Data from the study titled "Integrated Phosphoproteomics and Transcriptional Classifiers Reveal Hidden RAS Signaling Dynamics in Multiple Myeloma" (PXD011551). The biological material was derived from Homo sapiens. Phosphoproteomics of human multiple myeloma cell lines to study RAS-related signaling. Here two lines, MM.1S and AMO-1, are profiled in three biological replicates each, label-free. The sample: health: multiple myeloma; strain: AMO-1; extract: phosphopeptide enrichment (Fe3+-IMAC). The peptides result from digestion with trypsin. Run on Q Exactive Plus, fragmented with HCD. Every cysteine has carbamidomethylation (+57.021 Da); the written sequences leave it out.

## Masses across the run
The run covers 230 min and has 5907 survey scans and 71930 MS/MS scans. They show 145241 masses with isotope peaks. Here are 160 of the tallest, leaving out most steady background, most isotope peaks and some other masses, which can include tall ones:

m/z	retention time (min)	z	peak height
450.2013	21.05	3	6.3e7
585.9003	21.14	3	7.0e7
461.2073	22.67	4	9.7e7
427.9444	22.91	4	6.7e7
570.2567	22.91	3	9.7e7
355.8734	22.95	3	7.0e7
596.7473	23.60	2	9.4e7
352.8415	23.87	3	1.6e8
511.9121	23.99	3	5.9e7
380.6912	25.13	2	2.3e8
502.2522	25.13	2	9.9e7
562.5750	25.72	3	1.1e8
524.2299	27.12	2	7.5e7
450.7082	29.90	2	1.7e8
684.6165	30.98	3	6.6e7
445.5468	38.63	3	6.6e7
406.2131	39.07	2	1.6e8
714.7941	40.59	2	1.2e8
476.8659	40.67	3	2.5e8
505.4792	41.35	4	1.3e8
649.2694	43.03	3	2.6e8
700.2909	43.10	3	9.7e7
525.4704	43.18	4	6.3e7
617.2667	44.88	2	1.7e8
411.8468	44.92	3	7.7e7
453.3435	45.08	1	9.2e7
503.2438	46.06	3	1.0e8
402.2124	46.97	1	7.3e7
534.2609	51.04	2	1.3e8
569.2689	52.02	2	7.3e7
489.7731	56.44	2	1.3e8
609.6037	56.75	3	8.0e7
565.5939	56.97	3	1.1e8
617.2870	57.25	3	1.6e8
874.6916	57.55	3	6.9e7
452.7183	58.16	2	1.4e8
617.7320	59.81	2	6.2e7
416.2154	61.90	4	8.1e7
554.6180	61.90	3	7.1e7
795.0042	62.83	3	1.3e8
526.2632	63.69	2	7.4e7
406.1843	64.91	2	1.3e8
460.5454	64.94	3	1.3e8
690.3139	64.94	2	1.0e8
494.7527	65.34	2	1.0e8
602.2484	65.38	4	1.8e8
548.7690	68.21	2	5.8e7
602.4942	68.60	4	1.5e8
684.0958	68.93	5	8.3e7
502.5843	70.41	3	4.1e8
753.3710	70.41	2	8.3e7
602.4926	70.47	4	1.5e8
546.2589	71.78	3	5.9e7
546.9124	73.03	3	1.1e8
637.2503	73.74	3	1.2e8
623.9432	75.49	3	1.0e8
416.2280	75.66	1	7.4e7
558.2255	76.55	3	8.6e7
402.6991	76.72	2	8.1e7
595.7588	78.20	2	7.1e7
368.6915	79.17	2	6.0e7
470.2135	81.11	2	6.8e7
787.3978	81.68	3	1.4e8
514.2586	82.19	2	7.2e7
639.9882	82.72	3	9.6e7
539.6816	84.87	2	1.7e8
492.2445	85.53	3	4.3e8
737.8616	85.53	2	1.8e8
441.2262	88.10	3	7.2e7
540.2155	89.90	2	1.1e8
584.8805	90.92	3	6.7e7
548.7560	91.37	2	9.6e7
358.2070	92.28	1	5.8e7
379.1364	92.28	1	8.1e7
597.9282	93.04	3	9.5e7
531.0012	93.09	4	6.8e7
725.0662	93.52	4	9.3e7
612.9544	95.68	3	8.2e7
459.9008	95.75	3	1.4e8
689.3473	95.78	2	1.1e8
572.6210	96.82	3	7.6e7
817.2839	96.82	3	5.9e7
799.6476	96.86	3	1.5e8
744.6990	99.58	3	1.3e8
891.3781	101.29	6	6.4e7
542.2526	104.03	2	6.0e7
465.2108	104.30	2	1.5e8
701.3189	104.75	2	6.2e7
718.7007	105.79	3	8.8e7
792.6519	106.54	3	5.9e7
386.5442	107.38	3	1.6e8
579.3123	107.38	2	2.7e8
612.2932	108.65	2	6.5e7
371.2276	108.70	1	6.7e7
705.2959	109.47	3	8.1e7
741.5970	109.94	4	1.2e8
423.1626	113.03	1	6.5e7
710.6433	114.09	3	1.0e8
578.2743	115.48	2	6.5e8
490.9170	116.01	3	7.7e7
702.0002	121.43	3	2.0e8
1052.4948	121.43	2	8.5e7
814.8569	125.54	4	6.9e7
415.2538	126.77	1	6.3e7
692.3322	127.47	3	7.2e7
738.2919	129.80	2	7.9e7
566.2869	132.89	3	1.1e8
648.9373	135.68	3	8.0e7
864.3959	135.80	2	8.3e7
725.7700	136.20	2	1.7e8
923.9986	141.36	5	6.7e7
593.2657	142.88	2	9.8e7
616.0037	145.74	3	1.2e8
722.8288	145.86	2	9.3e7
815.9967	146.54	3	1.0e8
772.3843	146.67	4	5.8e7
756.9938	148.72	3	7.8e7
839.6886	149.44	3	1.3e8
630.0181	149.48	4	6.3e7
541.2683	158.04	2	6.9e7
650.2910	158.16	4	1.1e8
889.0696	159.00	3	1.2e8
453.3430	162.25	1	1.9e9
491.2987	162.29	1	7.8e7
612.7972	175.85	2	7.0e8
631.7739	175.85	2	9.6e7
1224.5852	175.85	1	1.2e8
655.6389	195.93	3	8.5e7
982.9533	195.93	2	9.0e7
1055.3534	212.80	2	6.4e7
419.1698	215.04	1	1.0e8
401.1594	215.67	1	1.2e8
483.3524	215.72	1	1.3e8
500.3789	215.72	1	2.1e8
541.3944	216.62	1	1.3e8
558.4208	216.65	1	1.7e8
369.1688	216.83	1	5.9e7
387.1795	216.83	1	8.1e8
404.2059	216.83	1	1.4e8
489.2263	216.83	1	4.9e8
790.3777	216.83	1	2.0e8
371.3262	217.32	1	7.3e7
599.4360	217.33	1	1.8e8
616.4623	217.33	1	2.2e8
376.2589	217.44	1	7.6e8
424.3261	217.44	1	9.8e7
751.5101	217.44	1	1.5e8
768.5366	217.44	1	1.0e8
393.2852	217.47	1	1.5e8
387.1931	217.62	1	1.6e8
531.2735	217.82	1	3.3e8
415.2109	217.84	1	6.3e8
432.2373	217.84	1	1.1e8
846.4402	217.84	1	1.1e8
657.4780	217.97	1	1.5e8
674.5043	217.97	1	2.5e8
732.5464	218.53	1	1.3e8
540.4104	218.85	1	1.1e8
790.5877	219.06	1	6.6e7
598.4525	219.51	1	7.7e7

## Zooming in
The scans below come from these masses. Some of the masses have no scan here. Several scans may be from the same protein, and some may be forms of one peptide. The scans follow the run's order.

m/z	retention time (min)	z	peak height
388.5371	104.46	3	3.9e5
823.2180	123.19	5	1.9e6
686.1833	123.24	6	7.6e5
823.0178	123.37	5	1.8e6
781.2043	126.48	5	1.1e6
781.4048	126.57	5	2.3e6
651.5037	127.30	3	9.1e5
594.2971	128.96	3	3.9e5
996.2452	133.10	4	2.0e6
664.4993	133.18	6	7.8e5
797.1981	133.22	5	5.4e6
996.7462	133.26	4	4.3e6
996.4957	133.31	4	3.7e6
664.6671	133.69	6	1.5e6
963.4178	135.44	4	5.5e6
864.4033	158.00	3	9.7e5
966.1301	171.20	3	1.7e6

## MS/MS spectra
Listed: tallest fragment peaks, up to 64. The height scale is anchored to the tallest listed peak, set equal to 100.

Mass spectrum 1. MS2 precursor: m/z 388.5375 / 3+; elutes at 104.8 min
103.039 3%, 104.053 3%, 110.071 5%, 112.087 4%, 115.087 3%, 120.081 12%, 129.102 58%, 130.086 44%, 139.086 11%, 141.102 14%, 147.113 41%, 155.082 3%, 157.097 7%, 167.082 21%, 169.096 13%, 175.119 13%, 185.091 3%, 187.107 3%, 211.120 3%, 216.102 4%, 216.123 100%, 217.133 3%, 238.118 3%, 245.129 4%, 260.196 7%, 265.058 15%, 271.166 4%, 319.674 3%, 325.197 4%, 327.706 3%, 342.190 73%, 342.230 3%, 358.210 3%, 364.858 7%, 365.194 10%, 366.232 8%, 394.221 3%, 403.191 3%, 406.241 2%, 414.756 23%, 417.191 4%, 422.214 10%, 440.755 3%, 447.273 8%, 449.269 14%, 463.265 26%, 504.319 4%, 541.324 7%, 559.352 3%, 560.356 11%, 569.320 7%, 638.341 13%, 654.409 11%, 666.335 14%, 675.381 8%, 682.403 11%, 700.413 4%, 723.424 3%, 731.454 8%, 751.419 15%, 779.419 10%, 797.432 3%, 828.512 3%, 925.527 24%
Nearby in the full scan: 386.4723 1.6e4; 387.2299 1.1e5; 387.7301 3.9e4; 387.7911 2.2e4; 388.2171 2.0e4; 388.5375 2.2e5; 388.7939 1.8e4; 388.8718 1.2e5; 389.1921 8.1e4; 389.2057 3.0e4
Peak assignments: 147.113 = y1, 260.196 = y2, 504.319 = y4, 731.454 = y6, 366.232 = y6++, 828.512 = y7, 414.756 = y7++, 364.858 = y9+++, 169.096 = b2, 129.102 = y1-H2O, 130.086 = y1-NH3, 406.241 = y7-NH3++, 449.269 = y8-H3PO4++, 238.118 = b3-H3PO4, 141.102 = a2, 325.197 = internal-PAR, 358.210 = internal-PFL, 569.320 = internal-PARPF, 682.403 = internal-PARPFL, 112.087 = R-NH3 immonium, 120.081 = F immonium
Top candidate: APS[+79.9663]PARPFLK (99%)

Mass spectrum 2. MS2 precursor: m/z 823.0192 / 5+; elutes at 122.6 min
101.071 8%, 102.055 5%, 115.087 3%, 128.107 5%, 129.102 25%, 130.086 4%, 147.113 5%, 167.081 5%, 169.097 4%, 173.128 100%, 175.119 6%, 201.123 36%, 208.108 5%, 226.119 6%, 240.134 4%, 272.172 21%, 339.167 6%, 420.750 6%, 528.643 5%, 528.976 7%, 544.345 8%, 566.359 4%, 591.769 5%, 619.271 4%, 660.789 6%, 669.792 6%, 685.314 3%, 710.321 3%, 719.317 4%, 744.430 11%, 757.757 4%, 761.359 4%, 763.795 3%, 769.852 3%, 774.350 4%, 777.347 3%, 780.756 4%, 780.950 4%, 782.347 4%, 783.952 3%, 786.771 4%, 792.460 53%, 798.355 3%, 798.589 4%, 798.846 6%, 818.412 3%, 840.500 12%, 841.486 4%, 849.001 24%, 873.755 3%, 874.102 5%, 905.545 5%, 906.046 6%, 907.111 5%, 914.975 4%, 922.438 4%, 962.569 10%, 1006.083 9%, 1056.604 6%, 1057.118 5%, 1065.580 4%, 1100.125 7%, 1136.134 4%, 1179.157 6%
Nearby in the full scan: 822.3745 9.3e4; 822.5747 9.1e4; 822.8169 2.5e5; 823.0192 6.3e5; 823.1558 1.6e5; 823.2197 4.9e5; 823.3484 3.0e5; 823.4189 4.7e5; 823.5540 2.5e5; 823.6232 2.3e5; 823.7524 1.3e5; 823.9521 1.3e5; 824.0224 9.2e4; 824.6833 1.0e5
Peak assignments: 147.113 = y1, 544.345 = y5, 840.500 = y9, 420.750 = y9++, 792.460 = y15++, 528.643 = y15+++, 849.001 = y16++, 905.545 = y17++, 962.569 = y18++, 1006.083 = y19++, 1056.604 = y20++, 1100.125 = y21++, 1179.157 = y23++, 201.123 = b2, 129.102 = y1-H2O, 130.086 = y1-NH3, 783.952 = y15-NH3++, 173.128 = a2, 169.097 = internal-PA, 226.119 = internal-PAG, 240.134 = internal-APA, 744.430 = internal-PPRHQK, 101.071 = Q immonium, 528.976 = y15+++ isotope, 906.046 = y17++ isotope
Top candidate: TVSS[+79.9663]PPTS[+79.9663]PRPGSAATVSASTSNIIPPRHQKPAGAPATKK picked at isotope +1 (30%); alternatively TVSS[+79.9663]PPTSPRPGS[+79.9663]AATVSASTSNIIPPRHQKPAGAPATKK picked at isotope +1 (10%); alternatively TVSSPPTS[+79.9663]PRPGS[+79.9663]AATVSASTSNIIPPRHQKPAGAPATKK picked at isotope +1 (5%); alternatively TVS[+79.9663]SPPTS[+79.9663]PRPGSAATVSASTSNIIPPRHQKPAGAPATKK picked at isotope +1 (5%)

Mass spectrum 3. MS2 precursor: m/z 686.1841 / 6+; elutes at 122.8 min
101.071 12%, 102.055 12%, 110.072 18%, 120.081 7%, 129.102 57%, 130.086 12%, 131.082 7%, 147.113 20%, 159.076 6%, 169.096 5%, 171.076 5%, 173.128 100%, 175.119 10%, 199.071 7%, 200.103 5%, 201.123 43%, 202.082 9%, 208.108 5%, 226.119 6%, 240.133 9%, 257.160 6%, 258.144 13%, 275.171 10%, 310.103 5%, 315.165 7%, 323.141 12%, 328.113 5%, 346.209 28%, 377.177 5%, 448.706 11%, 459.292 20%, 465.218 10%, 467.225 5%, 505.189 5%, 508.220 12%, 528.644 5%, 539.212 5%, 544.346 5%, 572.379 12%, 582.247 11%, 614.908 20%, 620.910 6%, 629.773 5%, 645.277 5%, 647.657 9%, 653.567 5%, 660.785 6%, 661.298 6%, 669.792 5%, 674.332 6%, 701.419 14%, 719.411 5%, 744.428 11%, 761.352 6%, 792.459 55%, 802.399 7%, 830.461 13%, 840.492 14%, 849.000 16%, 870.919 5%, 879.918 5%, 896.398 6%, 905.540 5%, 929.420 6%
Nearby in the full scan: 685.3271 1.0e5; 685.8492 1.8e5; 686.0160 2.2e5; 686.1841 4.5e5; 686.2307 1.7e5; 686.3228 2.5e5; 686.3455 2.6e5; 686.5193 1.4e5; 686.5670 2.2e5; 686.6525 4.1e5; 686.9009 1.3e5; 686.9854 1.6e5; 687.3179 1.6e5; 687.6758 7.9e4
Peak assignments: none
Top candidate: no peptide assigned

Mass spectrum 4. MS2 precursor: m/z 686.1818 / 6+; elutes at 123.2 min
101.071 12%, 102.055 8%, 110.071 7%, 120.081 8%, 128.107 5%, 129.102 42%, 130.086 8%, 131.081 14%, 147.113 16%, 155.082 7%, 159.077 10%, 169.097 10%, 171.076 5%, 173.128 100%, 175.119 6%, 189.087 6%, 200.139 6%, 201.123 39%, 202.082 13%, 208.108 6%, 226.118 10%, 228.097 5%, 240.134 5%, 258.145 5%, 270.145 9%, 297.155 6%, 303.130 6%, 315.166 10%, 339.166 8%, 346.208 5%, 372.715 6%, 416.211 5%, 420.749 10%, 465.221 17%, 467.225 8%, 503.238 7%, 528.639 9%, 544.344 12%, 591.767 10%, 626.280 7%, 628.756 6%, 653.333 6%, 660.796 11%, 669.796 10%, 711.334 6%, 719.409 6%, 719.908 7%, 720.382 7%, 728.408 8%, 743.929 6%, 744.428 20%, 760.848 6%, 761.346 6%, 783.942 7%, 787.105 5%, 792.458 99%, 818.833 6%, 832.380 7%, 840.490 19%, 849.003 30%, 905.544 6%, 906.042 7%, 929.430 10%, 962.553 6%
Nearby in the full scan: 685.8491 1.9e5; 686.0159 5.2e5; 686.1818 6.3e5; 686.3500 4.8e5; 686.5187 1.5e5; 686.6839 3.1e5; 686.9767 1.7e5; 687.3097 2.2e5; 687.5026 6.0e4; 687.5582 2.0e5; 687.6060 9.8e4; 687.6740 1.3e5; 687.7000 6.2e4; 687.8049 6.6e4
Peak assignments: none
Top candidate: none found

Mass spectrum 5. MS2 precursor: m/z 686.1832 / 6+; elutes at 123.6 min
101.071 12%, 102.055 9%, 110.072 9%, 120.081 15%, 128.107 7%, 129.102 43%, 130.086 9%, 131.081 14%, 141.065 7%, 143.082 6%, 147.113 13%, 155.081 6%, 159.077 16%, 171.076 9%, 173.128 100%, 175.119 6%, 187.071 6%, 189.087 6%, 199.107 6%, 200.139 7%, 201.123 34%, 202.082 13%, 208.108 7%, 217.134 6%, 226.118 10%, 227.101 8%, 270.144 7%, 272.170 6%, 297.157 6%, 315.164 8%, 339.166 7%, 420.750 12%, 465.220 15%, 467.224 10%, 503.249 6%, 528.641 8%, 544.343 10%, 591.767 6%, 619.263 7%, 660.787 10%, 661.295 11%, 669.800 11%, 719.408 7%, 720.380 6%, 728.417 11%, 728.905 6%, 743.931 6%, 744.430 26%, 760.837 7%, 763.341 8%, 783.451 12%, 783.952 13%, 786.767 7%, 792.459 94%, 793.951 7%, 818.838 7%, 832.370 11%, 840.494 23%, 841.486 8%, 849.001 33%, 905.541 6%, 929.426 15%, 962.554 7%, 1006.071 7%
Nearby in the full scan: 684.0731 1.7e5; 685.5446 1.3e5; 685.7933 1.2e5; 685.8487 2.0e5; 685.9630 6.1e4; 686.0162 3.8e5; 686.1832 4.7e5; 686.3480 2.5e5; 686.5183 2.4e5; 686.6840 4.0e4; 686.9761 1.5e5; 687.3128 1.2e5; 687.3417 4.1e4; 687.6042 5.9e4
Peak assignments: 147.113 = y1, 544.343 = y5, 840.494 = y9, 420.750 = y9++, 743.931 = y14++, 792.459 = y15++, 528.641 = y15+++, 849.001 = y16++, 905.541 = y17++, 1006.071 = y19++, 201.123 = b2, 129.102 = y1-H2O, 130.086 = y1-NH3, 783.451 = y15-H2O++, 783.952 = y15-NH3++, 270.144 = b3-H2O, 818.838 = b16-H2O++, 173.128 = a2, 131.081 = internal-SA-CO, 141.065 = internal-SA-H2O, 143.082 = internal-AA, 155.081 = internal-PG, 159.077 = internal-SA, 171.076 = internal-ST-H2O, 189.087 = internal-ST, 199.107 = internal-PT, 202.082 = internal-SN, 226.118 = internal-PAG, 297.157 = internal-PAGA, 315.164 = internal-SNI, 619.263 = internal-PTS[+79.9663]PR, 744.430 = internal-PPRHQK, 101.071 = Q immonium, 110.072 = H immonium
Top candidate: TVSS[+79.9663]PPTS[+79.9663]PRPGSAATVSASTSNIIPPRHQKPAGAPATKK picked at isotope +2 (10%); alternatively TVS[+79.9663]S[+79.9663]PPTSPRPGSAATVSASTSNIIPPRHQKPAGAPATKK picked at isotope +2 (10%); alternatively TVS[+79.9663]SPPTS[+79.9663]PRPGSAATVSASTSNIIPPRHQKPAGAPATKK picked at isotope +2 (5%); alternatively TVSSPPTS[+79.9663]PRPGSAATVS[+79.9663]ASTSNIIPPRHQKPAGAPATKK picked at isotope +2 (5%)

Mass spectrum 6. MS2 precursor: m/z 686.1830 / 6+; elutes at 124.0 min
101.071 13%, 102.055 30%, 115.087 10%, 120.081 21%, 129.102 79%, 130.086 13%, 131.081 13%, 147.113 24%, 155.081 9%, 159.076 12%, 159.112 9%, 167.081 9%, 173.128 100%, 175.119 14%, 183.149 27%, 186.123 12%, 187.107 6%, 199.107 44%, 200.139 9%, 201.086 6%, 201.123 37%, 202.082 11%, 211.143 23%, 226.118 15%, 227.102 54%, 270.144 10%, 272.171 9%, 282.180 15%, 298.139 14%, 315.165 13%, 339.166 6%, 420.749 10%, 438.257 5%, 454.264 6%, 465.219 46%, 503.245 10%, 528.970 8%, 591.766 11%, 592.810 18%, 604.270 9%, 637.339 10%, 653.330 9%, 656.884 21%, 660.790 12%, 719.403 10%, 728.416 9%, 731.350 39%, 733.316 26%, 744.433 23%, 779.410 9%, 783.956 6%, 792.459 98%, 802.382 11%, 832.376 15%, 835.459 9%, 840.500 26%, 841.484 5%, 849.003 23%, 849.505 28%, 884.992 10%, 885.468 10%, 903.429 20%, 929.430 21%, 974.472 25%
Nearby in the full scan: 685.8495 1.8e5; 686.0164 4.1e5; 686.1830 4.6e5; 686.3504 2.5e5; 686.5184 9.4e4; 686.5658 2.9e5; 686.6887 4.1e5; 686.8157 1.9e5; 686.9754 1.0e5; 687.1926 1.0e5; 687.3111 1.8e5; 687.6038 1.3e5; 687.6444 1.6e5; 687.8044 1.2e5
Peak assignments: none
Top candidate: unknown

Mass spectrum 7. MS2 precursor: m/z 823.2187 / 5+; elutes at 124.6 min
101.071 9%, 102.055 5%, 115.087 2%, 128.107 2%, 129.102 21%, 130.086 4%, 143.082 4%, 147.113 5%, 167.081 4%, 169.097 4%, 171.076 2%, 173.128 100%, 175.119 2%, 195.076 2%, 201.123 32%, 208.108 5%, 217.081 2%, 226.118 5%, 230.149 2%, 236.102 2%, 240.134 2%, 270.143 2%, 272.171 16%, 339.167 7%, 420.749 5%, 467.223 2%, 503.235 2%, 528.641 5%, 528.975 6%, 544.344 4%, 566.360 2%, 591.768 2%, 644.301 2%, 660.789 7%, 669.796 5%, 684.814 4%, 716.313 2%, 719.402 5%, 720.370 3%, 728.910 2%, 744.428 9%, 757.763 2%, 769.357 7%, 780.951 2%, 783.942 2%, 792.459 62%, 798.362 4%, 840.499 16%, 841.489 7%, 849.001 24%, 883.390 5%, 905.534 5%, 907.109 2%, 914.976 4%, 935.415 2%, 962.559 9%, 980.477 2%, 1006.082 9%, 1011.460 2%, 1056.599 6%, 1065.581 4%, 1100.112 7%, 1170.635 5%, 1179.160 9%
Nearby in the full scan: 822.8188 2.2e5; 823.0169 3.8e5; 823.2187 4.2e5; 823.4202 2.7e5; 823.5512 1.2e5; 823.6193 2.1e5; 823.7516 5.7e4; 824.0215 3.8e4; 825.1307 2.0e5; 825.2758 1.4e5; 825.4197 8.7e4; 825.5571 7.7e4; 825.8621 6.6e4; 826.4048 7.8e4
Peak assignments: 147.113 = y1, 544.344 = y5, 840.499 = y9, 420.749 = y9++, 792.459 = y15++, 528.641 = y15+++, 849.001 = y16++, 905.534 = y17++, 962.559 = y18++, 1006.082 = y19++, 1056.599 = y20++, 1100.112 = y21++, 1179.160 = y23++, 201.123 = b2, 129.102 = y1-H2O, 130.086 = y1-NH3, 783.942 = y15-NH3++, 1170.635 = y23-NH3++, 270.143 = b3-H2O, 173.128 = a2, 115.087 = internal-AA-CO, 143.082 = internal-AA, 169.097 = internal-PA, 226.118 = internal-PAG, 230.149 = internal-TK, 240.134 = internal-APA, 716.313 = internal-PPTS[+79.9663]PR, 744.428 = internal-PPRHQK, 101.071 = Q immonium, 528.975 = y15+++ isotope
Top candidate: TVSS[+79.9663]PPTS[+79.9663]PRPGSAATVSASTSNIIPPRHQKPAGAPATKK picked at isotope +2 (25%); alternatively TVS[+79.9663]S[+79.9663]PPTSPRPGSAATVSASTSNIIPPRHQKPAGAPATKK picked at isotope +2 (10%); alternatively TVS[+79.9663]SPPTS[+79.9663]PRPGSAATVSASTSNIIPPRHQKPAGAPATKK picked at isotope +2 (10%); alternatively TVSS[+79.9663]PPTSPRPGS[+79.9663]AATVSASTSNIIPPRHQKPAGAPATKK picked at isotope +2 (5%)

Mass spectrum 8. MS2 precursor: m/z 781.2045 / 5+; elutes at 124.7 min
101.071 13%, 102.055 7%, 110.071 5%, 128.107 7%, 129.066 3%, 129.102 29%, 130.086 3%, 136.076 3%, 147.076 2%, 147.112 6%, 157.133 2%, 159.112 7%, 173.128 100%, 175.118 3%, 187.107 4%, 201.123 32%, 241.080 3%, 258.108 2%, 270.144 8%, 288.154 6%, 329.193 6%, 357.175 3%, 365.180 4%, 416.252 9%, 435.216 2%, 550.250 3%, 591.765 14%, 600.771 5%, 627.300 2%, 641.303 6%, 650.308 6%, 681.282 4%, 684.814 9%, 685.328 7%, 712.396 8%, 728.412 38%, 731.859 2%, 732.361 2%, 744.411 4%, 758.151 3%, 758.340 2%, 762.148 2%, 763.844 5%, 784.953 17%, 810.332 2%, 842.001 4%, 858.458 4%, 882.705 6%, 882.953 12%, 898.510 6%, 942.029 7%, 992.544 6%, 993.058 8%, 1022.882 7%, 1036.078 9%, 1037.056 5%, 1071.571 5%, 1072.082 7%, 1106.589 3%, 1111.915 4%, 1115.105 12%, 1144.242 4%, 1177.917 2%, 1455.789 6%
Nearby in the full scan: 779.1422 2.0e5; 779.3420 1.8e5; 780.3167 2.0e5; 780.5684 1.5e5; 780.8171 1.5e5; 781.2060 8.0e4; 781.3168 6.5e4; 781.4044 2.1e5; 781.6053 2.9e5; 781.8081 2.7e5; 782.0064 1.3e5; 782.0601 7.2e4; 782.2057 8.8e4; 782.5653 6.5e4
Peak assignments: 147.112 = y1, 416.252 = y4, 712.396 = y8, 1455.789 = y14, 728.412 = y14++, 784.953 = y15++, 898.510 = y17++, 942.029 = y18++, 992.544 = y19++, 1036.078 = y20++, 1071.571 = y21++, 1115.105 = y22++, 1111.915 = y33+++, 1144.242 = y34+++, 201.123 = b2, 288.154 = b3, 129.102 = y1-H2O, 130.086 = y1-NH3, 1106.589 = y22-NH3++, 270.144 = b3-H2O, 357.175 = b4-H2O, 173.128 = a2, 129.066 = internal-AG, 159.112 = internal-VS-CO, 187.107 = internal-VS, 101.071 = Q immonium, 110.071 = H immonium, 1072.082 = y21++ isotope
Top candidate: TVSSPPTS[+79.9663]PRPGSAATVSASTSNIIPPRHQKPAGAPATK (40%); alternatively TVSS[+79.9663]PPTSPRPGSAATVSASTSNIIPPRHQKPAGAPATK (25%); alternatively TVSSPPTSPRPGS[+79.9663]AATVSASTSNIIPPRHQKPAGAPATK (10%); alternatively TVSSPPT[+79.9663]SPRPGSAATVSASTSNIIPPRHQKPAGAPATK (5%)

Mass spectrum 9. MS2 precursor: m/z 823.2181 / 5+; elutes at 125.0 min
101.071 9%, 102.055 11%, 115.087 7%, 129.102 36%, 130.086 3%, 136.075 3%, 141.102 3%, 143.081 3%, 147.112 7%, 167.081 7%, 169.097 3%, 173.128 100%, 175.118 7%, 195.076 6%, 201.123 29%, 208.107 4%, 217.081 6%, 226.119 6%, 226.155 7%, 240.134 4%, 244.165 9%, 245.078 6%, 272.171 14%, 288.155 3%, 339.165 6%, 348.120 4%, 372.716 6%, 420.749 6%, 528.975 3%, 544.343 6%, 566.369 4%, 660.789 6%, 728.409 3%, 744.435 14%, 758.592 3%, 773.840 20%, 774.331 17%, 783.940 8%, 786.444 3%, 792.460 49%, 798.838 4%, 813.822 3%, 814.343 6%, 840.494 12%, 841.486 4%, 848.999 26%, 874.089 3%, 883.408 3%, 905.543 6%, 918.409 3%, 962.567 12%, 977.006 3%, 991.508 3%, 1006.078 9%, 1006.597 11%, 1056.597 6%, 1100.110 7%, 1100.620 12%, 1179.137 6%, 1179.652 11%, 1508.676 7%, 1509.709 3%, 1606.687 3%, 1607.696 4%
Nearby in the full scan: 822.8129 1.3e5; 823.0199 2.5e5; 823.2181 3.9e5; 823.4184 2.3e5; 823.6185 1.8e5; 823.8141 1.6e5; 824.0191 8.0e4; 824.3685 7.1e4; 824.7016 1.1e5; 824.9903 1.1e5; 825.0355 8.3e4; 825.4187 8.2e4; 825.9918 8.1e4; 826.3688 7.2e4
Peak assignments: 147.112 = y1, 544.343 = y5, 840.494 = y9, 420.749 = y9++, 792.460 = y15++, 848.999 = y16++, 905.543 = y17++, 962.567 = y18++, 1006.078 = y19++, 1056.597 = y20++, 1100.110 = y21++, 1179.137 = y23++, 786.444 = y23+++, 201.123 = b2, 288.155 = b3, 129.102 = y1-H2O, 130.086 = y1-NH3, 783.940 = y15-NH3++, 173.128 = a2, 115.087 = internal-AA-CO, 141.102 = internal-PA-CO, 143.081 = internal-AA, 169.097 = internal-PA, 226.119 = internal-PAG, 226.155 = internal-KP, 240.134 = internal-APA, 101.071 = Q immonium, 1100.620 = y21++ isotope
Top candidate: TVSS[+79.9663]PPTS[+79.9663]PRPGSAATVSASTSNIIPPRHQKPAGAPATKK picked at isotope +2 (35%); alternatively TVSS[+79.9663]PPTSPRPGS[+79.9663]AATVSASTSNIIPPRHQKPAGAPATKK picked at isotope +2 (10%); alternatively TVSSPPTS[+79.9663]PRPGS[+79.9663]AATVSASTSNIIPPRHQKPAGAPATKK picked at isotope +2 (5%); alternatively TVSS[+79.9663]PPTSPRPGSAAT[+79.9663]VSASTSNIIPPRHQKPAGAPATKK picked at isotope +2 (5%)

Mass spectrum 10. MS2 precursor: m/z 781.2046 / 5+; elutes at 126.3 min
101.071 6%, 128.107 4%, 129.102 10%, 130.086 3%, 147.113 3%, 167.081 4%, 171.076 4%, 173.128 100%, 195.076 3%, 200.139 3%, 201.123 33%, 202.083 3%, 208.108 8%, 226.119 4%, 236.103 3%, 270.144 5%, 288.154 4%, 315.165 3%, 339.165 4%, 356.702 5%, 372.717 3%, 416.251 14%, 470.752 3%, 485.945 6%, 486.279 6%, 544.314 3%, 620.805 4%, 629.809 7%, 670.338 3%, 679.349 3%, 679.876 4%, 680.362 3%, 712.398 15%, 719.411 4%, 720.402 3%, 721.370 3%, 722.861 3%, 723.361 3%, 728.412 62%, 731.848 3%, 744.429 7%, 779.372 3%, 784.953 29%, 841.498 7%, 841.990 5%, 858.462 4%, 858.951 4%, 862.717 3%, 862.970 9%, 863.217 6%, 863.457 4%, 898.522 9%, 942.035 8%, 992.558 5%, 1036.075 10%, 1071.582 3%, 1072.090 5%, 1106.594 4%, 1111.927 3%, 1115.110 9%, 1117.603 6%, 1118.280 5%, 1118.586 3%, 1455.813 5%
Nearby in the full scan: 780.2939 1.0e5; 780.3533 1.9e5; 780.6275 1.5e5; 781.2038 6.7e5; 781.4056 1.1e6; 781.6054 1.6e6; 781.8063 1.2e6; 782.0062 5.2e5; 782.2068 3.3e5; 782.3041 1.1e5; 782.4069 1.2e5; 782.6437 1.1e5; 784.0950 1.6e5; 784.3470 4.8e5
Peak assignments: 147.113 = y1, 416.251 = y4, 544.314 = y6, 712.398 = y8, 356.702 = y8++, 679.876 = y13++, 1455.813 = y14, 728.412 = y14++, 485.945 = y14+++, 784.953 = y15++, 841.498 = y16++, 898.522 = y17++, 942.035 = y18++, 992.558 = y19++, 1036.075 = y20++, 1071.582 = y21++, 1115.110 = y22++, 201.123 = b2, 288.154 = b3, 670.338 = b7, 129.102 = y1-H2O, 130.086 = y1-NH3, 719.411 = y14-H2O++, 1106.594 = y22-NH3++, 270.144 = b3-H2O, 173.128 = a2, 202.083 = internal-SN, 226.119 = internal-PAG, 315.165 = internal-SNI, 744.429 = internal-PPRHQK, 101.071 = Q immonium, 486.279 = y14+++ isotope, 1072.090 = y21++ isotope
Top candidate: TVSSPPTS[+79.9663]PRPGSAATVSASTSNIIPPRHQKPAGAPATK (60%); alternatively TVSSPPTSPRPGS[+79.9663]AATVSASTSNIIPPRHQKPAGAPATK (15%); alternatively TVSSPPTSPRPGSAAT[+79.9663]VSASTSNIIPPRHQKPAGAPATK (5%); alternatively TVSS[+79.9663]PPTSPRPGSAATVSASTSNIIPPRHQKPAGAPATK (5%)

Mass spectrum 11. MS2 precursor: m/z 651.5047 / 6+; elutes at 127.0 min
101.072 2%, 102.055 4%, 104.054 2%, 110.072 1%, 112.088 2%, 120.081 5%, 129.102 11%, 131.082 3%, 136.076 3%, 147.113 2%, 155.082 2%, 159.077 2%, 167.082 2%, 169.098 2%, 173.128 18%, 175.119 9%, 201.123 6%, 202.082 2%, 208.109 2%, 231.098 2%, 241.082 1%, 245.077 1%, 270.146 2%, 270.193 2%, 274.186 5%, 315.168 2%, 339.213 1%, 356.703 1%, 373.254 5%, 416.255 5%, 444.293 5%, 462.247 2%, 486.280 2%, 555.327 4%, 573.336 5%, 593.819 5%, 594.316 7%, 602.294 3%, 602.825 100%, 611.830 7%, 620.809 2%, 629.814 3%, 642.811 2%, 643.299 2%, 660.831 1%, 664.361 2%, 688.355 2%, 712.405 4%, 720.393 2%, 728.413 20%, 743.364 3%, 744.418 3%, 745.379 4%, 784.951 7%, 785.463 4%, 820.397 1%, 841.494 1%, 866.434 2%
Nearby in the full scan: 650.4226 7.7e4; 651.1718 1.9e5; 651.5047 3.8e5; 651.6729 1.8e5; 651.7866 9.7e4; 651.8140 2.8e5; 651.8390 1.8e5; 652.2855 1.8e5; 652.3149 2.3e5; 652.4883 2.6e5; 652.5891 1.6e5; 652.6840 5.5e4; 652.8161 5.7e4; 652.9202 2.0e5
Peak assignments: 147.113 = y1, 416.255 = y4, 712.405 = y8, 356.703 = y8++, 728.413 = y14++, 784.951 = y15++, 841.494 = y16++, 201.123 = b2, 129.102 = y1-H2O, 270.146 = b3-H2O, 688.355 = b15-H3PO4++, 173.128 = a2, 315.168 = internal-SNI, 101.072 = Q immonium, 110.072 = H immonium, 112.088 = R-NH3 immonium
Top candidate: TVSSPPTS[+79.9663]PRPGSAATVSASTSNIIPPRHQKPAGAPATK picked at isotope +2 (15%); alternatively TVSS[+79.9663]PPTSPRPGSAATVSASTSNIIPPRHQKPAGAPATK picked at isotope +2 (15%); alternatively TVS[+79.9663]SPPTSPRPGSAATVSASTSNIIPPRHQKPAGAPATK picked at isotope +2 (5%); alternatively TVSSPPTS[+79.9663]PRPGSAATVSASTSN[+0.9840]IIPPRHQKPAGAPATK picked at isotope +1 (5%)

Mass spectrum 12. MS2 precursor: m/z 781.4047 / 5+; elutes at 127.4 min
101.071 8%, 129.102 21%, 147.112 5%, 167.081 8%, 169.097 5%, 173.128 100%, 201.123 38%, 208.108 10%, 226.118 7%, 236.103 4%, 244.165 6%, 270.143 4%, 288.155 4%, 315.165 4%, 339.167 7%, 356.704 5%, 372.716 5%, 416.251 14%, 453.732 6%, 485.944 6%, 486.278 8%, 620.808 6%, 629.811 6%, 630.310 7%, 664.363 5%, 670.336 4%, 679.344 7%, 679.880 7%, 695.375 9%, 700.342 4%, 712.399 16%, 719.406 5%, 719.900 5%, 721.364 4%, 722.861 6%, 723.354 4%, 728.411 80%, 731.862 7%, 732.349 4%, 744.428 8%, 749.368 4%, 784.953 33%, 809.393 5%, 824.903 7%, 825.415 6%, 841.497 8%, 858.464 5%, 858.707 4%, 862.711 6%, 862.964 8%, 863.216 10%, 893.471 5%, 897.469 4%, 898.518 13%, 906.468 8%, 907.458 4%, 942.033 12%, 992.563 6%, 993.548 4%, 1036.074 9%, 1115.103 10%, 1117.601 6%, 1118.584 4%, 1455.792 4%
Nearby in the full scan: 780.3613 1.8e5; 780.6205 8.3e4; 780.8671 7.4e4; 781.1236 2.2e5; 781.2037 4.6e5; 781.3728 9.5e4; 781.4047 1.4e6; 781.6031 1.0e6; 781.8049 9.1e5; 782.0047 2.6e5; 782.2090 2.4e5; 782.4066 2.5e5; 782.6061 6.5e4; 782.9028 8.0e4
Peak assignments: 147.112 = y1, 416.251 = y4, 712.399 = y8, 356.704 = y8++, 679.880 = y13++, 728.411 = y14++, 485.944 = y14+++, 784.953 = y15++, 841.497 = y16++, 898.518 = y17++, 942.033 = y18++, 992.563 = y19++, 1036.074 = y20++, 1115.103 = y22++, 201.123 = b2, 288.155 = b3, 670.336 = b7, 129.102 = y1-H2O, 695.375 = y8-NH3, 719.406 = y14-H2O++, 719.900 = y14-NH3++, 270.143 = b3-H2O, 173.128 = a2, 169.097 = internal-PA, 226.118 = internal-PAG, 315.165 = internal-SNI, 744.428 = internal-PPRHQK, 101.071 = Q immonium, 486.278 = y14+++ isotope
Top candidate: TVSSPPTS[+79.9663]PRPGSAATVSASTSNIIPPRHQKPAGAPATK picked at isotope +1 (55%); alternatively TVSSPPTSPRPGS[+79.9663]AATVSASTSNIIPPRHQKPAGAPATK picked at isotope +1 (15%); alternatively TVSS[+79.9663]PPTSPRPGSAATVSASTSNIIPPRHQKPAGAPATK picked at isotope +1 (5%); alternatively TVSSPPTSPRPGSAAT[+79.9663]VSASTSNIIPPRHQKPAGAPATK picked at isotope +1 (5%)

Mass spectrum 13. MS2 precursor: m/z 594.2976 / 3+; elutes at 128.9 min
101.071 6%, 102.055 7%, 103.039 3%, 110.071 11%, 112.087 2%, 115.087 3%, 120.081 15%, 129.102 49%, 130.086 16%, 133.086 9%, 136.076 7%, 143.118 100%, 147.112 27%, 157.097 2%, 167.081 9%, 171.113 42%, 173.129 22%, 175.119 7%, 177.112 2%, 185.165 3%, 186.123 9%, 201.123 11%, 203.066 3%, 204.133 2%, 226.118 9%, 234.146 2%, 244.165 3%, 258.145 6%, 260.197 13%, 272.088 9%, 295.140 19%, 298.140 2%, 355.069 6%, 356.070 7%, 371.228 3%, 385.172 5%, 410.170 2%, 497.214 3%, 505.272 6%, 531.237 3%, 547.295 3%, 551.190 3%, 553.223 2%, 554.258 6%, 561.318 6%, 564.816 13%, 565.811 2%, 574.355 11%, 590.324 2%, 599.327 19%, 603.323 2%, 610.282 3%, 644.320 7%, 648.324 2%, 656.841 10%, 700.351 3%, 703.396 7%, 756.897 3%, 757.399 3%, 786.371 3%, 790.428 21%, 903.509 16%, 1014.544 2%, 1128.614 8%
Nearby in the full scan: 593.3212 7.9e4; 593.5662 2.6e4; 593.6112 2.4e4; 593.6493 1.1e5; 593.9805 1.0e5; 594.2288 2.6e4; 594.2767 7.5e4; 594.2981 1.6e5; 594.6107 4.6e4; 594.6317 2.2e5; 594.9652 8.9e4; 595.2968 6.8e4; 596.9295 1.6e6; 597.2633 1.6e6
Peak assignments: 147.112 = y1, 260.197 = y2, 574.355 = y5, 703.396 = y6, 790.428 = y7, 903.509 = y8, 1128.614 = y10, 564.816 = y10++, 171.113 = b2, 371.228 = b4, 129.102 = y1-H2O, 130.086 = y1-NH3, 1014.544 = y9-NH3, 599.327 = y11-H3PO4++, 656.841 = y12-H3PO4++, 700.351 = y13-H3PO4++, 756.897 = y14-H3PO4++, 143.118 = a2, 173.129 = internal-LS-CO, 186.123 = internal-GK, 201.123 = internal-LS, 203.066 = internal-SD, 226.118 = internal-PQ, 258.145 = internal-KE, 101.071 = Q immonium, 102.055 = E immonium, 757.399 = y14-H3PO4++ isotope
Top candidate: AVLSDS[+79.9663]PQLSEGKEIK (99%)

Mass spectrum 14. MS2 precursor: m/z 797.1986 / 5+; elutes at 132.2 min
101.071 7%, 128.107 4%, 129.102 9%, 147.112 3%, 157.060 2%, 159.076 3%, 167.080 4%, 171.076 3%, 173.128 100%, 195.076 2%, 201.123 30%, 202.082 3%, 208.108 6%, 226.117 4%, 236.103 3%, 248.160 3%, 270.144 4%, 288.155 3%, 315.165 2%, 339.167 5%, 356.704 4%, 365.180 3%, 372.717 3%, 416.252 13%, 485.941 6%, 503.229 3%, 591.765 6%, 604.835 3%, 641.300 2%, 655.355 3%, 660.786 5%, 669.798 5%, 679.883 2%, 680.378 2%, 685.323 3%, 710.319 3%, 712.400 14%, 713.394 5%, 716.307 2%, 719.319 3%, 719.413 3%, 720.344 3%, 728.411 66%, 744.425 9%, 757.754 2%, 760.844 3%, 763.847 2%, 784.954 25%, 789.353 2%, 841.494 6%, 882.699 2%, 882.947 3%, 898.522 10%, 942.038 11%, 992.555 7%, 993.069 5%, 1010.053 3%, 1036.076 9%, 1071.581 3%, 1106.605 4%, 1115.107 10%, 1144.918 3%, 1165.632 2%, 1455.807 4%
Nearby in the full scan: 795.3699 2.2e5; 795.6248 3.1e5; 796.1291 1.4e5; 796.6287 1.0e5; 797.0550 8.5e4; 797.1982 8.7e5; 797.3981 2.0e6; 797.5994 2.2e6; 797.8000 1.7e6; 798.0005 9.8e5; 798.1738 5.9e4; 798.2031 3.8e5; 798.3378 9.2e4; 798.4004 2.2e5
Peak assignments: 147.112 = y1, 248.160 = y2, 416.252 = y4, 712.400 = y8, 356.704 = y8++, 679.883 = y13++, 1455.807 = y14, 728.411 = y14++, 485.941 = y14+++, 784.954 = y15++, 841.494 = y16++, 898.522 = y17++, 942.038 = y18++, 992.555 = y19++, 1036.076 = y20++, 1071.581 = y21++, 1115.107 = y22++, 201.123 = b2, 288.155 = b3, 129.102 = y1-H2O, 719.413 = y14-H2O++, 1106.605 = y22-NH3++, 270.144 = b3-H2O, 173.128 = a2, 159.076 = internal-SA, 202.082 = internal-SN, 226.117 = internal-PAG, 315.165 = internal-SNI, 716.307 = internal-PPTS[+79.9663]PR, 744.425 = internal-PPRHQK, 101.071 = Q immonium, 680.378 = y13++ isotope
Top candidate: TVSS[+79.9663]PPTS[+79.9663]PRPGSAATVSASTSNIIPPRHQKPAGAPATK (35%); alternatively TVSS[+79.9663]PPTSPRPGS[+79.9663]AATVSASTSNIIPPRHQKPAGAPATK (10%); alternatively TVSSPPTS[+79.9663]PRPGS[+79.9663]AATVSASTSNIIPPRHQKPAGAPATK (10%); alternatively TVSS[+79.9663]PPTSPRPGSAAT[+79.9663]VSASTSNIIPPRHQKPAGAPATK (5%)

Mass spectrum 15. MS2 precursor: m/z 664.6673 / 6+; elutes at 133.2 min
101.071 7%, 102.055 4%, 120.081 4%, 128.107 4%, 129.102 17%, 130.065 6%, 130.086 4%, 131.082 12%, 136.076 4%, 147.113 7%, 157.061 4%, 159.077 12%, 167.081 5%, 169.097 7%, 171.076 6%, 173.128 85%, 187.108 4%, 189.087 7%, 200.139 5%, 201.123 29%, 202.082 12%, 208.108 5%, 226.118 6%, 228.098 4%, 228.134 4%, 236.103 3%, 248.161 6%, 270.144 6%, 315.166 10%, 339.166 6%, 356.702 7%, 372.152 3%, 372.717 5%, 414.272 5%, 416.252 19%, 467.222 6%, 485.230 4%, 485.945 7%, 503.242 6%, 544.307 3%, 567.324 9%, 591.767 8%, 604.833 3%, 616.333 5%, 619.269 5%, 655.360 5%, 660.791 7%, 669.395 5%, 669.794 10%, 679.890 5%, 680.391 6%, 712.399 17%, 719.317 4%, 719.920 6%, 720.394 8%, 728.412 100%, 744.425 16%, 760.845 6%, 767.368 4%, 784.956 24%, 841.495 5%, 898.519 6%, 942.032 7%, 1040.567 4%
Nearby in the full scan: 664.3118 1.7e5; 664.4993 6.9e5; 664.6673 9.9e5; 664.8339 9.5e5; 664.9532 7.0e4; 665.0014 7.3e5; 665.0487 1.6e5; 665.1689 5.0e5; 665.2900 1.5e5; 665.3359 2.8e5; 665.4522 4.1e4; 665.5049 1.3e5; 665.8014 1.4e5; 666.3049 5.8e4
Peak assignments: 147.113 = y1, 248.161 = y2, 416.252 = y4, 544.307 = y6, 712.399 = y8, 356.702 = y8++, 679.890 = y13++, 728.412 = y14++, 485.945 = y14+++, 784.956 = y15++, 841.495 = y16++, 898.519 = y17++, 942.032 = y18++, 201.123 = b2, 129.102 = y1-H2O, 130.086 = y1-NH3, 270.144 = b3-H2O, 173.128 = a2, 131.082 = internal-SA-CO, 159.077 = internal-SA, 169.097 = internal-PA, 171.076 = internal-ST-H2O, 187.108 = internal-VS, 189.087 = internal-ST, 200.139 = internal-NI-CO, 202.082 = internal-SN, 226.118 = internal-PAG, 228.134 = internal-NI, 315.166 = internal-SNI, 616.333 = internal-PPRHQ, 744.425 = internal-PPRHQK, 101.071 = Q immonium, 680.391 = y13++ isotope
Top candidate: TVSS[+79.9663]PPTS[+79.9663]PRPGSAATVSASTSNIIPPRHQKPAGAPATK picked at isotope +1 (10%); alternatively TVS[+79.9663]SPPTS[+79.9663]PRPGSAATVSASTSNIIPPRHQKPAGAPATK picked at isotope +1 (10%); alternatively TVS[+79.9663]S[+79.9663]PPTSPRPGSAATVSASTSNIIPPRHQKPAGAPATK picked at isotope +1 (5%); alternatively TVSSPPTS[+79.9663]PRPGSAATVS[+79.9663]ASTSNIIPPRHQKPAGAPATK picked at isotope +1 (5%)

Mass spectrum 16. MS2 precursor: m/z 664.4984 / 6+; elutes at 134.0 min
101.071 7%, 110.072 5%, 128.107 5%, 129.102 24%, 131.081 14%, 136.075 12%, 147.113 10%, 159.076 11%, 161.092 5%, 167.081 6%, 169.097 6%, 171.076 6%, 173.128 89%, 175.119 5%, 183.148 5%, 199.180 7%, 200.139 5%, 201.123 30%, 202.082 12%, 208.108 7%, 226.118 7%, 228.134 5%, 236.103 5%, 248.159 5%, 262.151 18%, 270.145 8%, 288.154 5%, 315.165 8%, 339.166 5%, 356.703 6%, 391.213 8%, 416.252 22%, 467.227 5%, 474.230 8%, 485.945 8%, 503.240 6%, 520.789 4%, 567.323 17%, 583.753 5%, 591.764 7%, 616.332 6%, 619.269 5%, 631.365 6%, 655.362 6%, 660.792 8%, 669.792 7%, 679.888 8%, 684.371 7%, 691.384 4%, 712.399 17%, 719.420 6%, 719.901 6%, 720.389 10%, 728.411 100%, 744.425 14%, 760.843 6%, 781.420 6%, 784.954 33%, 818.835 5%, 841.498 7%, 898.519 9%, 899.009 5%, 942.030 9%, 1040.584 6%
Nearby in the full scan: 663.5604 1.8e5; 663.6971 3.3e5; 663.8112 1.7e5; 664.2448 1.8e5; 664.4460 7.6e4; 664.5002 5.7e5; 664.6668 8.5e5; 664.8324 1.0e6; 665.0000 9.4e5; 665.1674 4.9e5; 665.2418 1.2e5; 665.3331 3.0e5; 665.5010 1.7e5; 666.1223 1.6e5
Peak assignments: 147.113 = y1, 248.159 = y2, 416.252 = y4, 712.399 = y8, 356.703 = y8++, 631.365 = y12++, 679.888 = y13++, 728.411 = y14++, 485.945 = y14+++, 784.954 = y15++, 841.498 = y16++, 898.519 = y17++, 942.030 = y18++, 201.123 = b2, 288.154 = b3, 129.102 = y1-H2O, 719.901 = y14-NH3++, 270.145 = b3-H2O, 818.835 = b16-H2O++, 173.128 = a2, 131.081 = internal-SA-CO, 159.076 = internal-SA, 169.097 = internal-PA, 200.139 = internal-NI-CO, 202.082 = internal-SN, 226.118 = internal-PAG, 228.134 = internal-NI, 315.165 = internal-SNI, 616.332 = internal-PPRHQ, 744.425 = internal-PPRHQK, 101.071 = Q immonium, 110.072 = H immonium
Top candidate: TVSS[+79.9663]PPTS[+79.9663]PRPGSAATVSASTSNIIPPRHQKPAGAPATK (10%); alternatively TVSSPPTS[+79.9663]PRPGSAATVS[+79.9663]ASTSNIIPPRHQKPAGAPATK (10%); alternatively TVSSPPTS[+79.9663]PRPGS[+79.9663]AATVSASTSNIIPPRHQKPAGAPATK (5%); alternatively TVSSPPTS[+79.9663]PRPGSAATVSAS[+79.9663]TSNIIPPRHQKPAGAPATK (5%)

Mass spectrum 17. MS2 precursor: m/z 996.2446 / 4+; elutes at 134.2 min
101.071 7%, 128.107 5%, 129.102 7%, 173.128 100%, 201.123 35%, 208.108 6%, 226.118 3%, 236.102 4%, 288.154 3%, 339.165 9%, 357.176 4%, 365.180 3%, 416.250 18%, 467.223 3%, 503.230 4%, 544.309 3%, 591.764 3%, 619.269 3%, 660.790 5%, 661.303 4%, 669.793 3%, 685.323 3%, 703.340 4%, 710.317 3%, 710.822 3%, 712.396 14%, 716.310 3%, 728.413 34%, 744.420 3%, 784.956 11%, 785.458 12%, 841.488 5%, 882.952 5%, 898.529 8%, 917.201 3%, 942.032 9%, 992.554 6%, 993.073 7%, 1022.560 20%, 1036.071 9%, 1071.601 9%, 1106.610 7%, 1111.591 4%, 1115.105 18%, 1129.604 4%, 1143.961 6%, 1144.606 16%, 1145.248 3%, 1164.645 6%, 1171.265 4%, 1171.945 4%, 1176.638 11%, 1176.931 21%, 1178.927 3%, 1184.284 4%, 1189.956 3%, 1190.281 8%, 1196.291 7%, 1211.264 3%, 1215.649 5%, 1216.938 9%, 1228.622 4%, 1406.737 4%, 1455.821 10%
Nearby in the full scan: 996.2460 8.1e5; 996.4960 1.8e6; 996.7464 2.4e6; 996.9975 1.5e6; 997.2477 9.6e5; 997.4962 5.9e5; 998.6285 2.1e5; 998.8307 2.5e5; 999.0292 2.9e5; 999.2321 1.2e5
Peak assignments: 416.250 = y4, 544.309 = y6, 712.396 = y8, 1455.821 = y14, 728.413 = y14++, 784.956 = y15++, 841.488 = y16++, 898.529 = y17++, 942.032 = y18++, 992.554 = y19++, 1036.071 = y20++, 1071.601 = y21++, 1115.105 = y22++, 1164.645 = y23++, 1406.737 = y29++, 1022.560 = y31+++, 201.123 = b2, 288.154 = b3, 129.102 = y1-H2O, 357.176 = b4-H3PO4, 173.128 = a2, 226.118 = internal-PAG, 716.310 = internal-PPTS[+79.9663]PR, 101.071 = Q immonium, 785.458 = y15++ isotope
Top candidate: TVSS[+79.9663]PPTS[+79.9663]PRPGSAATVSASTSNIIPPRHQKPAGAPATK (50%); alternatively TVSS[+79.9663]PPTSPRPGS[+79.9663]AATVSASTSNIIPPRHQKPAGAPATK (10%); alternatively TVSSPPTS[+79.9663]PRPGS[+79.9663]AATVSASTSNIIPPRHQKPAGAPATK (5%); alternatively TVSS[+79.9663]PPT[+79.9663]SPRPGSAATVSASTSNIIPPRHQKPAGAPATK (5%)

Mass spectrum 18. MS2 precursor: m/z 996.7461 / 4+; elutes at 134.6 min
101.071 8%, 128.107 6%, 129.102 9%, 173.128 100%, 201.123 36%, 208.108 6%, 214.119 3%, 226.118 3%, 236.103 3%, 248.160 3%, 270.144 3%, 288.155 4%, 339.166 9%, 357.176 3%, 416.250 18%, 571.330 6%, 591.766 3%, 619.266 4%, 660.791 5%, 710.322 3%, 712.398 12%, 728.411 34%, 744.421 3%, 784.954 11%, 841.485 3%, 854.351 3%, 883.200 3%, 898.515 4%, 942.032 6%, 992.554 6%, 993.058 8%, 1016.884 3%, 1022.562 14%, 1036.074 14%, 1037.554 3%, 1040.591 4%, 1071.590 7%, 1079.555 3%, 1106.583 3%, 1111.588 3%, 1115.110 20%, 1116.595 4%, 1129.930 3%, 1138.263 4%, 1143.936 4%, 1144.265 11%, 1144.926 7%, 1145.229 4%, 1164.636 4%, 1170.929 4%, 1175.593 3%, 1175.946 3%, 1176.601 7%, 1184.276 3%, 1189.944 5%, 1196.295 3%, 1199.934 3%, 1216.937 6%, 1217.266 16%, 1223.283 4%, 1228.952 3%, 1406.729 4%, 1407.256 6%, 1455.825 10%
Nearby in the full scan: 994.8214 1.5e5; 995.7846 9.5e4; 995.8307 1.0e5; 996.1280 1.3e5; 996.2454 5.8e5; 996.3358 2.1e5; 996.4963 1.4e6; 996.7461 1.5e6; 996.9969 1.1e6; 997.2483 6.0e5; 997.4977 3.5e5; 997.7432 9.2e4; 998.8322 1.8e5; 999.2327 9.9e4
Peak assignments: 248.160 = y2, 416.250 = y4, 712.398 = y8, 1455.825 = y14, 728.411 = y14++, 784.954 = y15++, 898.515 = y17++, 942.032 = y18++, 992.554 = y19++, 1036.074 = y20++, 1071.590 = y21++, 1115.110 = y22++, 1164.636 = y23++, 1022.562 = y31+++, 1144.265 = y34+++, 1176.601 = y35+++, 201.123 = b2, 288.155 = b3, 129.102 = y1-H2O, 1106.583 = y22-NH3++, 270.144 = b3-H2O, 357.176 = b4-H3PO4, 173.128 = a2, 226.118 = internal-PAG, 744.421 = internal-PPRHQK, 101.071 = Q immonium, 993.058 = y19++ isotope
Top candidate: TVSS[+79.9663]PPTS[+79.9663]PRPGSAATVSASTSNIIPPRHQKPAGAPATK picked at isotope +2 (40%); alternatively TVSS[+79.9663]PPTSPRPGS[+79.9663]AATVSASTSNIIPPRHQKPAGAPATK picked at isotope +2 (10%); alternatively TVSSPPTS[+79.9663]PRPGS[+79.9663]AATVSASTSNIIPPRHQKPAGAPATK picked at isotope +2 (10%); alternatively TVSS[+79.9663]PPT[+79.9663]SPRPGSAATVSASTSNIIPPRHQKPAGAPATK picked at isotope +2 (5%)

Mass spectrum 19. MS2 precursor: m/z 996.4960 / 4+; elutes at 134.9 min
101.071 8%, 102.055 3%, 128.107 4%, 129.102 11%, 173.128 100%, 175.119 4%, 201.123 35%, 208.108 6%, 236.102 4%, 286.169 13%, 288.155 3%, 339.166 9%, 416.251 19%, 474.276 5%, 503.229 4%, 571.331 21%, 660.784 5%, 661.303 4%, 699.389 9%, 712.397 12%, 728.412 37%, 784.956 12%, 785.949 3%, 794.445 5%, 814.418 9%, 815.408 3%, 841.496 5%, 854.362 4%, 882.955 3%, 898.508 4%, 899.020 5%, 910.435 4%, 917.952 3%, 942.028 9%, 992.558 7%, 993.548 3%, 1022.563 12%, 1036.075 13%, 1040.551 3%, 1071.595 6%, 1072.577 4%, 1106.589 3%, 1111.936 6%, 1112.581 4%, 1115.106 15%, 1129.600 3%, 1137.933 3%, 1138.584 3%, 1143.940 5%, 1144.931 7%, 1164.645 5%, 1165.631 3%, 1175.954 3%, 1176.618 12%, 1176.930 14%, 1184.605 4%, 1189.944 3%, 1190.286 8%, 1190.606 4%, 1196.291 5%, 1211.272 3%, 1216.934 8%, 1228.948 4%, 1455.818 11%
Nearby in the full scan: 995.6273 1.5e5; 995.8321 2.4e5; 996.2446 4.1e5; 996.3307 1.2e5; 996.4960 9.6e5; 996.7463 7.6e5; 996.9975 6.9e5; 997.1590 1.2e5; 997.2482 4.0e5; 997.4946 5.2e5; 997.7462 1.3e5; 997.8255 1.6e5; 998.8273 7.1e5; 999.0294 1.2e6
Peak assignments: 416.251 = y4, 712.397 = y8, 1455.818 = y14, 728.412 = y14++, 784.956 = y15++, 841.496 = y16++, 898.508 = y17++, 942.028 = y18++, 992.558 = y19++, 1036.075 = y20++, 1071.595 = y21++, 1115.106 = y22++, 1164.645 = y23++, 1022.563 = y31+++, 1176.618 = y35+++, 201.123 = b2, 288.155 = b3, 129.102 = y1-H2O, 1106.589 = y22-NH3++, 173.128 = a2, 101.071 = Q immonium
Top candidate: TVSS[+79.9663]PPTS[+79.9663]PRPGSAATVSASTSNIIPPRHQKPAGAPATK picked at isotope +1 (40%); alternatively TVSS[+79.9663]PPTSPRPGS[+79.9663]AATVSASTSNIIPPRHQKPAGAPATK picked at isotope +1 (15%); alternatively TVSSPPTS[+79.9663]PRPGS[+79.9663]AATVSASTSNIIPPRHQKPAGAPATK picked at isotope +1 (10%); alternatively TVSS[+79.9663]PPT[+79.9663]SPRPGSAATVSASTSNIIPPRHQKPAGAPATK picked at isotope +1 (5%)

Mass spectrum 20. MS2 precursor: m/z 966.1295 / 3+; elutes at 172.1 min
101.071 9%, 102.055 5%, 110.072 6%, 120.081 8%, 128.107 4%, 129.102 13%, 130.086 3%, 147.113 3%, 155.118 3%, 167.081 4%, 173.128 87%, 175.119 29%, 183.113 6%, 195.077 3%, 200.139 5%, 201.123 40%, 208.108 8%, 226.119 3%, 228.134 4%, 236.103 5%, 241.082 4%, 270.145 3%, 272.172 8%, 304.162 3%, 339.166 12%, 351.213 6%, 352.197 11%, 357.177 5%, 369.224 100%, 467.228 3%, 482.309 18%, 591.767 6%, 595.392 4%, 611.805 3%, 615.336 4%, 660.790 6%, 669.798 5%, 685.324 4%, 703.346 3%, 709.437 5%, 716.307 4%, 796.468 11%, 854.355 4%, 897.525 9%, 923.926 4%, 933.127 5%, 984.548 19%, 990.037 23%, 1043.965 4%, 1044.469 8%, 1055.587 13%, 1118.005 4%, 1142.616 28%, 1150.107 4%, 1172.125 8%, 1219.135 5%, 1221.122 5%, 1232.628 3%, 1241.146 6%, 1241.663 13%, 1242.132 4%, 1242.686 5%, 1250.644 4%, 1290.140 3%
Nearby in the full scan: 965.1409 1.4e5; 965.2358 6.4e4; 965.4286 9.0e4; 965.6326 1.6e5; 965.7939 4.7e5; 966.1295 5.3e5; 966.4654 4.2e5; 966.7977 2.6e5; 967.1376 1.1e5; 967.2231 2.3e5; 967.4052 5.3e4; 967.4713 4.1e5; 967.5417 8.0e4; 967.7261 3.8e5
Peak assignments: 175.119 = y1, 272.172 = y2, 369.224 = y3, 482.309 = y4, 595.392 = y5, 709.437 = y6, 796.468 = y7, 984.548 = y9, 1055.587 = y10, 1142.616 = y11, 990.037 = y20++, 1221.122 = y24++, 201.123 = b2, 351.213 = y3-H2O, 352.197 = y3-NH3, 1172.125 = y24-H3PO4++, 183.113 = b2-H2O, 270.145 = b3-H2O, 357.177 = b4-H3PO4, 173.128 = a2, 933.127 = prec-H3PO4+++, 200.139 = internal-NI-CO, 228.134 = internal-NI
Top candidate: TVSS[+79.9663]PPTS[+79.9663]PRPGSAATVSASTSNIIPPR picked at isotope +1 (75%); alternatively TVS[+79.9663]SPPTS[+79.9663]PRPGSAATVSASTSNIIPPR picked at isotope +1 (10%); alternatively TVSS[+79.9663]PPT[+79.9663]SPRPGSAATVSASTSNIIPPR picked at isotope +1 (5%)

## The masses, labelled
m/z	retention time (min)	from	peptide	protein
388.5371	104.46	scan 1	APS[+79.9663]PARPFLK	MTCL1
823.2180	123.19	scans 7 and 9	TVSS[+79.9663]PPTS[+79.9663]PRPGSAATVSASTSNIIPPRHQKPAGAPATKK picked at isotope +2 (only a guess)	SRP72, if the peptide is right
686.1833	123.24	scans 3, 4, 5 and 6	TVSS[+79.9663]PPTS[+79.9663]PRPGSAATVSASTSNIIPPRHQKPAGAPATKK picked at isotope +2 (only a guess)	SRP72, if the peptide is right
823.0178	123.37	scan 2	TVSS[+79.9663]PPTS[+79.9663]PRPGSAATVSASTSNIIPPRHQKPAGAPATKK picked at isotope +1 (only a guess)	SRP72, if the peptide is right
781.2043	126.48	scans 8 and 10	TVSSPPTS[+79.9663]PRPGSAATVSASTSNIIPPRHQKPAGAPATK (site uncertain)	SRP72
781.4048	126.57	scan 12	TVSSPPTS[+79.9663]PRPGSAATVSASTSNIIPPRHQKPAGAPATK picked at isotope +1 (site uncertain)	SRP72
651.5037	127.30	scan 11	TVSSPPTS[+79.9663]PRPGSAATVSASTSNIIPPRHQKPAGAPATK picked at isotope +2 (only a guess)	SRP72, if the peptide is right
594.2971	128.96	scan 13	AVLSDS[+79.9663]PQLSEGKEIK	HAUS6
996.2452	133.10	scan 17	TVSS[+79.9663]PPTS[+79.9663]PRPGSAATVSASTSNIIPPRHQKPAGAPATK (only a guess)	SRP72, if the peptide is right
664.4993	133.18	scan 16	TVSS[+79.9663]PPTS[+79.9663]PRPGSAATVSASTSNIIPPRHQKPAGAPATK (only a guess)	SRP72, if the peptide is right
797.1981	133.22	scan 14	TVSS[+79.9663]PPTS[+79.9663]PRPGSAATVSASTSNIIPPRHQKPAGAPATK (only a guess)	SRP72, if the peptide is right
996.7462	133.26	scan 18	TVSS[+79.9663]PPTS[+79.9663]PRPGSAATVSASTSNIIPPRHQKPAGAPATK picked at isotope +2 (only a guess)	SRP72, if the peptide is right
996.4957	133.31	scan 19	TVSS[+79.9663]PPTS[+79.9663]PRPGSAATVSASTSNIIPPRHQKPAGAPATK picked at isotope +1 (only a guess)	SRP72, if the peptide is right
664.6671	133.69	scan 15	TVSS[+79.9663]PPTS[+79.9663]PRPGSAATVSASTSNIIPPRHQKPAGAPATK picked at isotope +1 (only a guess)	SRP72, if the peptide is right
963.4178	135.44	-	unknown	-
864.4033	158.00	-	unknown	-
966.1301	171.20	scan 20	TVSS[+79.9663]PPTS[+79.9663]PRPGSAATVSASTSNIIPPR picked at isotope +1 (site uncertain)	SRP72

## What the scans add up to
- Scans 8, 10, 12 and 20: 2 peptides of Signal recognition particle subunit SRP72 (SRP72, O76094). These scans cover residues 618-656 of its 671 residues. Scans 2, 5, 7, 9, 11, 14, 15, 16, 17, 18 and 19 may belong here too.